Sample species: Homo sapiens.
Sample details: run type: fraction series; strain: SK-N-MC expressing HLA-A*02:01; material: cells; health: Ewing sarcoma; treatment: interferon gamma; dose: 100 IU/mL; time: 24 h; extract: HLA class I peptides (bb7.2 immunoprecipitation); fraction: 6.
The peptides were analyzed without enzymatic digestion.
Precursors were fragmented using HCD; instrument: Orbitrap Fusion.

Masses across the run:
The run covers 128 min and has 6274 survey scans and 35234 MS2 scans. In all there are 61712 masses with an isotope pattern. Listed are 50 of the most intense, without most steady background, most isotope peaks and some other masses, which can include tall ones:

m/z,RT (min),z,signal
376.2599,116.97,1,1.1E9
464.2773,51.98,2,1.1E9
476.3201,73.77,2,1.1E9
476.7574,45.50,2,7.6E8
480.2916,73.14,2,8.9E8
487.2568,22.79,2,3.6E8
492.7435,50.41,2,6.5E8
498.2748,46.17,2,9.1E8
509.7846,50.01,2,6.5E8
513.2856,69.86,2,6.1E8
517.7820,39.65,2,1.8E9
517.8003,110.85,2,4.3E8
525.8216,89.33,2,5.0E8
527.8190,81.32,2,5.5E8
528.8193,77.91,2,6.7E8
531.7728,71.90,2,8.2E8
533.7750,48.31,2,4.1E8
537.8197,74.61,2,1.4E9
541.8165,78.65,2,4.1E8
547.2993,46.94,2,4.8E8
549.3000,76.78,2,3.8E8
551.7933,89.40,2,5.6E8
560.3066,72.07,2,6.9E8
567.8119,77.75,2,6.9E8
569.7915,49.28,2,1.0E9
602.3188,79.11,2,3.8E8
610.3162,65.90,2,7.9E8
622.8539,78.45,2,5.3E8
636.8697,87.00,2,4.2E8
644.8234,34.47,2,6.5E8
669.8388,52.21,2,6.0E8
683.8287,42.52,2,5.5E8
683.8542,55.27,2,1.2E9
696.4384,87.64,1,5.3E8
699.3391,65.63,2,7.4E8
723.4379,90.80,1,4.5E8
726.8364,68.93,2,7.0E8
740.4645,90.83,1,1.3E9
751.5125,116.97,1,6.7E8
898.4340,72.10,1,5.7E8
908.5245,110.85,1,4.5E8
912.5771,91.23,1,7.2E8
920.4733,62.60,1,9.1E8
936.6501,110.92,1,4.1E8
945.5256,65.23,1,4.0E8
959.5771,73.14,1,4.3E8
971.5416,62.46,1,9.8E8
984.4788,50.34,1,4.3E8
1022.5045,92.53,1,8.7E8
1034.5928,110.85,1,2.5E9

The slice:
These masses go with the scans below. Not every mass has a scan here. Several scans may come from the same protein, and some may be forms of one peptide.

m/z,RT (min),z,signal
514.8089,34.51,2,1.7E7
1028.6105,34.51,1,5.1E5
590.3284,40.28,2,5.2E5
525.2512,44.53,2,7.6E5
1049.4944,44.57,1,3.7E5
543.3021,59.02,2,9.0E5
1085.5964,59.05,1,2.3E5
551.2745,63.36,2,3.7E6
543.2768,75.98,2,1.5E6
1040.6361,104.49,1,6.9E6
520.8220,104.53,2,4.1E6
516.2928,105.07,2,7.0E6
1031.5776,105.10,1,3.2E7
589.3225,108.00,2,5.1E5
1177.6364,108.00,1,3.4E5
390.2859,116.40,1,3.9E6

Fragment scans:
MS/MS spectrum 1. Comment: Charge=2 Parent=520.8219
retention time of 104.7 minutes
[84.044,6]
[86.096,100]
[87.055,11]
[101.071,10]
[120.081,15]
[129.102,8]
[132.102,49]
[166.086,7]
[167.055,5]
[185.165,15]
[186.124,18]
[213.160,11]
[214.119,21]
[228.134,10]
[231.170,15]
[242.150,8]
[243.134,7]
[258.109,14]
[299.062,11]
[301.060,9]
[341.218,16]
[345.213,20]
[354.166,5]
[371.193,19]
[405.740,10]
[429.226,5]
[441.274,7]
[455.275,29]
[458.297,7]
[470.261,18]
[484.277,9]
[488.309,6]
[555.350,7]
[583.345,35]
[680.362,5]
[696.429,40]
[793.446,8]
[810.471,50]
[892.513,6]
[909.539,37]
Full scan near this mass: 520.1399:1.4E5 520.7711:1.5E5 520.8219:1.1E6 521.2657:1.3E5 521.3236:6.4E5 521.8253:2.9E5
Proposed peptides:
1. VLQELINVL: high, 99%
Source protein: Kinesin-like protein KIF11 (KIF11, P52732)
Assigned peaks:
[84.044,6] = Imm-E-H2O
[86.096,100] = Imm-L/I
[87.055,11] = Imm-N
[101.071,10] = Imm-Q
[120.081,15] = ?
[129.102,8] = ?
[132.102,49] = y(1)
[166.086,7] = ?
[167.055,5] = ?
[185.165,15] = a(2)
[186.124,18] = internal NV-CO
[213.160,11] = b(2)
[214.119,21] = internal NV
[228.134,10] = internal IN
[231.170,15] = y(2)
[242.150,8] = internal LQ
[243.134,7] = internal EL
[258.109,14] = internal QE
[299.062,11] = ?
[301.060,9] = ?
[341.218,16] = b(3)
[345.213,20] = y(3)
[354.166,5] = ?
[371.193,19] = internal LQE
[405.740,10] = ?
[429.226,5] = ?
[441.274,7] = y(4)-NH3
[455.275,29] = ?
[458.297,7] = y(4)
[470.261,18] = b(4)
[484.277,9] = internal LQEL
[488.309,6] = ?
[555.350,7] = a(5)
[583.345,35] = b(5)
[680.362,5] = ?
[696.429,40] = b(6)
[793.446,8] = b(7)-NH3
[810.471,50] = b(7)
[892.513,6] = b(8)-NH3
[909.539,37] = b(8)

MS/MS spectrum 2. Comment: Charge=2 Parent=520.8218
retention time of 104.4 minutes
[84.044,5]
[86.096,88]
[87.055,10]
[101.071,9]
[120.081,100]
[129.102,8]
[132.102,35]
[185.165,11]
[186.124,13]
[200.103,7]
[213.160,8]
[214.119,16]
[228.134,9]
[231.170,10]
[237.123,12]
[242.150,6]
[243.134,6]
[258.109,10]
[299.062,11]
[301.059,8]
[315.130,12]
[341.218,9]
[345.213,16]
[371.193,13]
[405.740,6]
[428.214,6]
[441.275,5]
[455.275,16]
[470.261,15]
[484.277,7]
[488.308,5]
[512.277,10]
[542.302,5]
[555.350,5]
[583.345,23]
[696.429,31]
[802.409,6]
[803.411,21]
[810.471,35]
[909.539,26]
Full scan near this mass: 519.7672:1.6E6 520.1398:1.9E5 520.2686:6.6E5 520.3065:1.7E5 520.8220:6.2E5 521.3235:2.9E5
The same precursor as scan 1 and at about the same time. The peaks in common include scan 1's b(4), b(5), b(6), b(7), b(8), y(1), y(2) and y(3).
Proposed peptides:
1. VLQELINVL: high, 99%
Source protein: Kinesin-like protein KIF11 (KIF11, P52732)
Assigned peaks:
[84.044,5] = Imm-E-H2O
[86.096,88] = Imm-L/I
[87.055,10] = Imm-N
[101.071,9] = Imm-Q
[120.081,100] = ?
[129.102,8] = ?
[132.102,35] = y(1)
[185.165,11] = a(2)
[186.124,13] = internal NV-CO
[200.103,7] = ?
[213.160,8] = b(2)
[214.119,16] = internal NV
[228.134,9] = internal IN
[231.170,10] = y(2)
[237.123,12] = ?
[242.150,6] = internal LQ
[243.134,6] = internal EL
[258.109,10] = internal QE
[299.062,11] = ?
[301.059,8] = ?
[315.130,12] = ?
[341.218,9] = b(3)
[345.213,16] = y(3)
[371.193,13] = internal LQE
[405.740,6] = ?
[428.214,6] = ?
[441.275,5] = y(4)-NH3
[455.275,16] = ?
[470.261,15] = b(4)
[484.277,7] = internal LQEL
[488.308,5] = ?
[512.277,10] = ?
[542.302,5] = ?
[555.350,5] = a(5)
[583.345,23] = b(5)
[696.429,31] = b(6)
[802.409,6] = ?
[803.411,21] = ?
[810.471,35] = b(7)
[909.539,26] = b(8)

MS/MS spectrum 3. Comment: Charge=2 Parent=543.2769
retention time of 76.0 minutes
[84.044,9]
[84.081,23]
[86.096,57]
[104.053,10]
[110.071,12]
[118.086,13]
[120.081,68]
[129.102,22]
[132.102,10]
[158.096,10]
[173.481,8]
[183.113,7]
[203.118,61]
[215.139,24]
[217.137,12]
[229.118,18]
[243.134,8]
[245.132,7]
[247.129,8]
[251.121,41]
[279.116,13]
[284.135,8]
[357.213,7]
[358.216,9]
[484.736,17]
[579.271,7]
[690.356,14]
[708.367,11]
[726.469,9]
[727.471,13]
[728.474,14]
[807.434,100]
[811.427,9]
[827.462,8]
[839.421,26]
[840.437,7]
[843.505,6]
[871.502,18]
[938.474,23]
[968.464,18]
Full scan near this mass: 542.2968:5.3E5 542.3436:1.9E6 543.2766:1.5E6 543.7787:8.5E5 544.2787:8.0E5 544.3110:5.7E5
Proposed peptides:
1. FMGSRFIEV: high, 99%
Source protein: RNA-binding protein 12B (RBM12B, Q8IXT5)
Assigned peaks:
[84.044,9] = Imm-E-H2O
[84.081,23] = ?
[86.096,57] = Imm-L/I
[104.053,10] = Imm-M
[110.071,12] = ?
[118.086,13] = y(1)
[120.081,68] = Imm-F
[129.102,22] = ?
[132.102,10] = ?
[158.096,10] = ?
[173.481,8] = ?
[183.113,7] = ?
[203.118,61] = ?
[215.139,24] = internal IE-CO
[217.137,12] = ?
[229.118,18] = y(2)-H2O
[243.134,8] = internal IE
[245.132,7] = ?
[247.129,8] = y(2)
[251.121,41] = a(2)
[279.116,13] = b(2)
[284.135,8] = ?
[357.213,7] = ?
[358.216,9] = ?
[484.736,17] = b(8)++
[579.271,7] = b(5)
[690.356,14] = ?
[708.367,11] = ?
[726.469,9] = ?
[727.471,13] = ?
[728.474,14] = ?
[807.434,100] = y(7)
[811.427,9] = a(7)
[827.462,8] = ?
[839.421,26] = b(7)
[840.437,7] = ?
[843.505,6] = ?
[871.502,18] = ?
[938.474,23] = y(8)
[968.464,18] = b(8)

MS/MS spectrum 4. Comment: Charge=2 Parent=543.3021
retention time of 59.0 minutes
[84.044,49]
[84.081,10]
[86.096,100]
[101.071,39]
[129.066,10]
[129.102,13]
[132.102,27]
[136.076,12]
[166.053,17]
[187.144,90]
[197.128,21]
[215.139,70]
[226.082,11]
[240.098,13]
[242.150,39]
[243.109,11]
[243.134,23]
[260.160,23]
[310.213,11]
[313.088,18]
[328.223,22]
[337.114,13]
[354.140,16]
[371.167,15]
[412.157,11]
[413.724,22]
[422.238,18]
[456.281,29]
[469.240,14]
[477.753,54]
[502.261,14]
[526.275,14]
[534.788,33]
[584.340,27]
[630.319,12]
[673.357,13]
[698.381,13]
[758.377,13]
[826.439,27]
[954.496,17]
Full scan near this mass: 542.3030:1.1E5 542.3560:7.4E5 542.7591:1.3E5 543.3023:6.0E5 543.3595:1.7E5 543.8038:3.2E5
Proposed peptides:
1. TLLQQNQQL: high, 99%
Source protein: Golgin subfamily A member 3 (GOLGA3, Q08378)
Assigned peaks:
[84.044,49] = Imm-Q-NH3
[84.081,10] = ?
[86.096,100] = Imm-L/I
[101.071,39] = Imm-Q
[129.066,10] = ?
[129.102,13] = ?
[132.102,27] = y(1)
[136.076,12] = ?
[166.053,17] = ?
[187.144,90] = a(2)
[197.128,21] = b(2)-H2O
[215.139,70] = b(2)
[226.082,11] = ?
[240.098,13] = ?
[242.150,39] = y(2)-H2O
[243.109,11] = internal QN
[243.134,23] = y(2)-NH3
[260.160,23] = y(2)
[310.213,11] = b(3)-H2O
[313.088,18] = ?
[328.223,22] = b(3)
[337.114,13] = ?
[354.140,16] = ?
[371.167,15] = internal QQN
[412.157,11] = ?
[413.724,22] = ?
[422.238,18] = ?
[456.281,29] = b(4)
[469.240,14] = ?
[477.753,54] = ?
[502.261,14] = y(4)
[526.275,14] = ?
[534.788,33] = precursor-NH3++
[584.340,27] = b(5)
[630.319,12] = y(5)
[673.357,13] = ?
[698.381,13] = b(6)
[758.377,13] = y(6)
[826.439,27] = b(7)
[954.496,17] = b(8)

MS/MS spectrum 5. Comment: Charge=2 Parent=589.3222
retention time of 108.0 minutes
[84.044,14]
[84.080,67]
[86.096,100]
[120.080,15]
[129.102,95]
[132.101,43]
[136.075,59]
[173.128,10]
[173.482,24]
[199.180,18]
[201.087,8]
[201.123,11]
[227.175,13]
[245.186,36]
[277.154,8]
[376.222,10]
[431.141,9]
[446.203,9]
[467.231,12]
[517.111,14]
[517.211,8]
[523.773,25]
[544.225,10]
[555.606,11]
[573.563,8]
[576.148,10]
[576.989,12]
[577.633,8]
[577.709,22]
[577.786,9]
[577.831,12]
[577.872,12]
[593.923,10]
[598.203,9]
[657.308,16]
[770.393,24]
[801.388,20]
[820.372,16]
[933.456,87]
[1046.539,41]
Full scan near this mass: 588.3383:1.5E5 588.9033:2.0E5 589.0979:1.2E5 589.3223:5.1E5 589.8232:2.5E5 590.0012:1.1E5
Proposed peptides:
1. LLAEDDIYLL: fairly high, 95%
Source protein: RNA-binding protein 12B (RBM12B, Q8IXT5)
Assigned peaks:
[84.044,14] = Imm-E-H2O
[84.080,67] = ?
[86.096,100] = Imm-L/I
[120.080,15] = ?
[129.102,95] = ?
[132.101,43] = y(1)
[136.075,59] = Imm-Y
[173.128,10] = ?
[173.482,24] = ?
[199.180,18] = a(2)
[201.087,8] = internal AE
[201.123,11] = ?
[227.175,13] = b(2)
[245.186,36] = y(2)
[277.154,8] = internal IY
[376.222,10] = ?
[431.141,9] = internal AEDD
[446.203,9] = ?
[467.231,12] = ?
[517.111,14] = ?
[517.211,8] = ?
[523.773,25] = ?
[544.225,10] = ?
[555.606,11] = ?
[573.563,8] = ?
[576.148,10] = ?
[576.989,12] = ?
[577.633,8] = ?
[577.709,22] = ?
[577.786,9] = ?
[577.831,12] = ?
[577.872,12] = ?
[593.923,10] = ?
[598.203,9] = ?
[657.308,16] = b(6)
[770.393,24] = b(7)
[801.388,20] = ?
[820.372,16] = ?
[933.456,87] = b(8)
[1046.539,41] = b(9)

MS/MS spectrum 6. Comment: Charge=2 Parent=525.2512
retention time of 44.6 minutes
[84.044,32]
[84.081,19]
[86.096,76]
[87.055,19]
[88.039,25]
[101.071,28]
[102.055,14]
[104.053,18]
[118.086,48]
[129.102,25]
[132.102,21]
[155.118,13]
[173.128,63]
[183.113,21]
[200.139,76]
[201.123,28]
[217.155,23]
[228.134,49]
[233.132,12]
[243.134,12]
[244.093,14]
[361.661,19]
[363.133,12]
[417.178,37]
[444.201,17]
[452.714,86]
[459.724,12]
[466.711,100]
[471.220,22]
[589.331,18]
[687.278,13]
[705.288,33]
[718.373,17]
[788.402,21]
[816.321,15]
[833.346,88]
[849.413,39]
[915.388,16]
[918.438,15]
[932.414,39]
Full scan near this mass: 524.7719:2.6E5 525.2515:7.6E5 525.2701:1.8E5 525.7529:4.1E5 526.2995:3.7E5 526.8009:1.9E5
Proposed peptides:
1. NLNESM[Oxidation]QVV: high, 99%
Source protein: Plexin-D1 (PLXND1, Q9Y4D7)
Assigned peaks:
[84.044,32] = Imm-E-H2O
[84.081,19] = ?
[86.096,76] = Imm-L/I
[87.055,19] = a(1)
[88.039,25] = ?
[101.071,28] = Imm-Q
[102.055,14] = Imm-E
[104.053,18] = Imm-M
[118.086,48] = y(1)
[129.102,25] = ?
[132.102,21] = ?
[155.118,13] = ?
[173.128,63] = ?
[183.113,21] = ?
[200.139,76] = a(2)
[201.123,28] = ?
[217.155,23] = y(2)
[228.134,49] = b(2)
[233.132,12] = ?
[243.134,12] = ?
[244.093,14] = internal NE
[361.661,19] = ?
[363.133,12] = internal SM[Oxidation]Q
[417.178,37] = ?
[444.201,17] = ?
[452.714,86] = ?
[459.724,12] = ?
[466.711,100] = ?
[471.220,22] = b(4)
[589.331,18] = ?
[687.278,13] = b(6)-H2O
[705.288,33] = b(6)
[718.373,17] = ?
[788.402,21] = ?
[816.321,15] = b(7)-NH3
[833.346,88] = b(7)
[849.413,39] = ?
[915.388,16] = b(8)-NH3
[918.438,15] = ?
[932.414,39] = b(8)

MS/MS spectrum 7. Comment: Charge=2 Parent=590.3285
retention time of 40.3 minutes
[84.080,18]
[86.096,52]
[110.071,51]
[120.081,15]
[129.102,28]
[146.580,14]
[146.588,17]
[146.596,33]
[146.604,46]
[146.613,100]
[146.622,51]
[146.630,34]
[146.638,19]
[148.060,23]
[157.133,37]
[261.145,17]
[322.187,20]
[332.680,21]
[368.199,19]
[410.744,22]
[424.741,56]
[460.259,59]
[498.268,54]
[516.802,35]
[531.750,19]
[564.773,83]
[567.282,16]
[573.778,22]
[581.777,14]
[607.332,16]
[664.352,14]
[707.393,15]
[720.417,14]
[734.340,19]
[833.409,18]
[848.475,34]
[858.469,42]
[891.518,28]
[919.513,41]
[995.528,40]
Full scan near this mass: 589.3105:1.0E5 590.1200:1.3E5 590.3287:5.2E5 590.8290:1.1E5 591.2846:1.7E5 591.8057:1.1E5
Proposed peptides:
1. ALHERIQALE: high, 99%
Source protein: Golgin subfamily A member 3 (GOLGA3, Q08378)
Assigned peaks:
[84.080,18] = ?
[86.096,52] = Imm-L/I
[110.071,51] = Imm-H
[120.081,15] = ?
[129.102,28] = ?
[146.580,14] = ?
[146.588,17] = ?
[146.596,33] = ?
[146.604,46] = ?
[146.613,100] = ?
[146.622,51] = ?
[146.630,34] = ?
[146.638,19] = ?
[148.060,23] = y(1)
[157.133,37] = a(2)
[261.145,17] = y(2)
[322.187,20] = b(3)
[332.680,21] = ?
[368.199,19] = ?
[410.744,22] = ?
[424.741,56] = b(7)++
[460.259,59] = b(8)++
[498.268,54] = y(8)++
[516.802,35] = b(9)++
[531.750,19] = ?
[564.773,83] = ?
[567.282,16] = ?
[573.778,22] = ?
[581.777,14] = ?
[607.332,16] = b(5)
[664.352,14] = ?
[707.393,15] = ?
[720.417,14] = b(6)
[734.340,19] = ?
[833.409,18] = ?
[848.475,34] = b(7)
[858.469,42] = y(7)
[891.518,28] = a(8)
[919.513,41] = b(8)
[995.528,40] = y(8)

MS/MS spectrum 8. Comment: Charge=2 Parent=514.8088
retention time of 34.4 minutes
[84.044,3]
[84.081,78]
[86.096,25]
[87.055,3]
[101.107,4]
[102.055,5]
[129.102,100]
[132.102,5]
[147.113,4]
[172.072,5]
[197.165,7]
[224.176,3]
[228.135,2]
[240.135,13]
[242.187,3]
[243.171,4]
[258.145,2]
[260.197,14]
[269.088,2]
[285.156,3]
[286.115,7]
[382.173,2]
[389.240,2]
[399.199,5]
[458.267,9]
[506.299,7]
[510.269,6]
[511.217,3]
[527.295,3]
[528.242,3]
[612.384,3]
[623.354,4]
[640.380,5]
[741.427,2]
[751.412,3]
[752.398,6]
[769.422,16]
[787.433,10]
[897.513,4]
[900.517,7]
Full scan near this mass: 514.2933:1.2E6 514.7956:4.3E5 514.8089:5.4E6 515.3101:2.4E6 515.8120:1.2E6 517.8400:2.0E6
Proposed peptides:
1. KLNGNLEKI: high, 99%
Source protein: Kinesin-like protein KIF11 (KIF11, P52732)
Assigned peaks:
[84.044,3] = Imm-E-H2O
[84.081,78] = Imm-K-NH3
[86.096,25] = Imm-L/I
[87.055,3] = Imm-N
[101.107,4] = a(1)
[102.055,5] = Imm-E
[129.102,100] = ?
[132.102,5] = y(1)
[147.113,4] = ?
[172.072,5] = ?
[197.165,7] = ?
[224.176,3] = b(2)-H2O
[228.135,2] = ?
[240.135,13] = ?
[242.187,3] = b(2)
[243.171,4] = y(2)-NH3
[258.145,2] = ?
[260.197,14] = y(2)
[269.088,2] = ?
[285.156,3] = internal LNG
[286.115,7] = internal NGN
[382.173,2] = ?
[389.240,2] = y(3)
[399.199,5] = internal LNGN
[458.267,9] = ?
[506.299,7] = precursor-NH3++
[510.269,6] = b(5)-NH3
[511.217,3] = ?
[527.295,3] = b(5)
[528.242,3] = ?
[612.384,3] = a(6)
[623.354,4] = b(6)-NH3
[640.380,5] = b(6)
[741.427,2] = a(7)
[751.412,3] = b(7)-H2O
[752.398,6] = b(7)-NH3
[769.422,16] = b(7)
[787.433,10] = y(7)
[897.513,4] = b(8)
[900.517,7] = y(8)

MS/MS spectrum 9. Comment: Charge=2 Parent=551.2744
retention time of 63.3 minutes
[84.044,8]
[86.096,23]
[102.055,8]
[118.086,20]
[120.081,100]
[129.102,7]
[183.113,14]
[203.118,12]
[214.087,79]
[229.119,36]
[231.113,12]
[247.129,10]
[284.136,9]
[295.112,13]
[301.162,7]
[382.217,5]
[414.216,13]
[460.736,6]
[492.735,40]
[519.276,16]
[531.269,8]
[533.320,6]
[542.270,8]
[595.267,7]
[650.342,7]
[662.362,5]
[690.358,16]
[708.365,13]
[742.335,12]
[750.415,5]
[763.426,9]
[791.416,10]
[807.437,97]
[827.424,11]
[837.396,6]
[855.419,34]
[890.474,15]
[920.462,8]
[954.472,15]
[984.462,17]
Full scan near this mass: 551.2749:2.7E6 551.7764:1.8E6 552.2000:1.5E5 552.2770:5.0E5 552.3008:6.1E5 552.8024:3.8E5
Compared with scan 3, the neutral mass is about 16.00 Da heavier. Recurring here: scan 3's y(1), y(2) and y(7). Shifted by that mass, divided by the ion's charge: scan 3's b(2) to 295.112, b(5) to 595.267, b(7) to 855.419, b(8) to 984.462, b(8)++ to 492.735.
Proposed peptides:
1. FM[Oxidation]GSRFIEV: high, 99%
Source protein: RNA-binding protein 12B (RBM12B, Q8IXT5)
Assigned peaks:
[84.044,8] = Imm-E-H2O
[86.096,23] = Imm-L/I
[102.055,8] = Imm-E
[118.086,20] = y(1)
[120.081,100] = Imm-F
[129.102,7] = ?
[183.113,14] = ?
[203.118,12] = ?
[214.087,79] = ?
[229.119,36] = y(2)-H2O
[231.113,12] = b(2)-CH4SO
[247.129,10] = y(2)
[284.136,9] = ?
[295.112,13] = b(2)
[301.162,7] = internal GSR
[382.217,5] = ?
[414.216,13] = ?
[460.736,6] = ?
[492.735,40] = b(8)++
[519.276,16] = precursor-CH4SO++
[531.269,8] = b(5)-CH4SO
[533.320,6] = ?
[542.270,8] = precursor-H2O++
[595.267,7] = b(5)
[650.342,7] = ?
[662.362,5] = ?
[690.358,16] = ?
[708.365,13] = ?
[742.335,12] = b(6)
[750.415,5] = y(6)
[763.426,9] = ?
[791.416,10] = b(7)-CH4SO
[807.437,97] = y(7)
[827.424,11] = a(7)
[837.396,6] = ?
[855.419,34] = b(7)
[890.474,15] = y(8)-CH4SO
[920.462,8] = b(8)-CH4SO
[954.472,15] = y(8)
[984.462,17] = b(8)

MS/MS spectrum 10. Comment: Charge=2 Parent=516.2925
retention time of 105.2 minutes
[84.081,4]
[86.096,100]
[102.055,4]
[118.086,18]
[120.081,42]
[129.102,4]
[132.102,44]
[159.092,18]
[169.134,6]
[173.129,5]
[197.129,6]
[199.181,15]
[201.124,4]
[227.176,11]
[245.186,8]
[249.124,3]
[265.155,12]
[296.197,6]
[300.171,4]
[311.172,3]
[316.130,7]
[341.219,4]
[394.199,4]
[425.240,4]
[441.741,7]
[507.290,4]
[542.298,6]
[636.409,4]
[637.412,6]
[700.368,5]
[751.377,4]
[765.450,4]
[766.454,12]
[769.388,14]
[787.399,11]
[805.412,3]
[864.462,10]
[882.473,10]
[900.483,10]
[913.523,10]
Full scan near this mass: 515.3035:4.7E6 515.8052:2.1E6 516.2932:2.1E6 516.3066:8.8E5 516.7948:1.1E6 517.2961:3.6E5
Proposed peptides:
1. ILWESASLL: high, 99%
Source protein: Complement C3 (C3, Q2UVX4, Bos taurus), a common contaminant
Assigned peaks:
[84.081,4] = ?
[86.096,100] = Imm-L/I
[102.055,4] = Imm-E
[118.086,18] = ?
[120.081,42] = ?
[129.102,4] = ?
[132.102,44] = y(1)
[159.092,18] = Imm-W
[169.134,6] = ?
[173.129,5] = internal SL-CO
[197.129,6] = ?
[199.181,15] = a(2)
[201.124,4] = internal SL
[227.176,11] = b(2)
[245.186,8] = y(2)
[249.124,3] = ?
[265.155,12] = ?
[296.197,6] = ?
[300.171,4] = internal LW
[311.172,3] = ?
[316.130,7] = internal WE
[341.219,4] = ?
[394.199,4] = ?
[425.240,4] = ?
[441.741,7] = ?
[507.290,4] = precursor-H2O++
[542.298,6] = b(4)
[636.409,4] = ?
[637.412,6] = ?
[700.368,5] = b(6)
[751.377,4] = ?
[765.450,4] = ?
[766.454,12] = ?
[769.388,14] = b(7)-H2O
[787.399,11] = b(7)
[805.412,3] = y(7)
[864.462,10] = ?
[882.473,10] = b(8)-H2O
[900.483,10] = b(8)
[913.523,10] = ?
Likely also present: LLNPVVEFV, 2+, precursor 515.30. Ions: 118.086 is y(1); 265.155 is y(2); 341.219 is b(3); 394.199 is y(3); 636.409 is b(6); 765.450 is b(7)

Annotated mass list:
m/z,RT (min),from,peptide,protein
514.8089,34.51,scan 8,KLNGNLEKI,KIF11
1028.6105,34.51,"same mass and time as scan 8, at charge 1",KLNGNLEKI,KIF11
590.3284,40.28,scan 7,ALHERIQALE,GOLGA3
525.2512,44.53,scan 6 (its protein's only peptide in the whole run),NLNESM[Oxidation]QVV,PLXND1 (rests on one peptide)
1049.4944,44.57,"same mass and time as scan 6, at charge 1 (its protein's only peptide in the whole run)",NLNESM[Oxidation]QVV,PLXND1 (rests on one peptide)
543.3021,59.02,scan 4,TLLQQNQQL,GOLGA3
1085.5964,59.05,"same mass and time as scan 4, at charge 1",TLLQQNQQL,GOLGA3
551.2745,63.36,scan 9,FM[Oxidation]GSRFIEV,RBM12B
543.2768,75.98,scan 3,FMGSRFIEV,RBM12B
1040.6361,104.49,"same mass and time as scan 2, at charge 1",VLQELINVL,KIF11
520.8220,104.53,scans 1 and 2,VLQELINVL,KIF11
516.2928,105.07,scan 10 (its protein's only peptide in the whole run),ILWESASLL,"C3 of Bos taurus, a contaminant (rests on one peptide)"
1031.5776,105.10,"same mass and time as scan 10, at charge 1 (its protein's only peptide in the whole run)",ILWESASLL,"C3 of Bos taurus, a contaminant (rests on one peptide)"
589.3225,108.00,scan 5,LLAEDDIYLL,RBM12B
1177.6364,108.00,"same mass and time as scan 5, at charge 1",LLAEDDIYLL,RBM12B
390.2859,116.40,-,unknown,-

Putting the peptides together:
- Scans 1, 2 and 8: 2 peptides of Kinesin-like protein KIF11 (KIF11, P52732). These scans cover residues 620-628 and 803-811 of its 1056 residues.
- Scans 3, 5 and 9: 2 peptides of RNA-binding protein 12B (RBM12B, Q8IXT5). These scans cover residues 217-225 and 424-433 of its 1001 residues.
- Scans 4 and 7: 2 peptides of Golgin subfamily A member 3 (GOLGA3, Q08378). These scans cover residues 1039-1048 and 1362-1370 of its 1498 residues.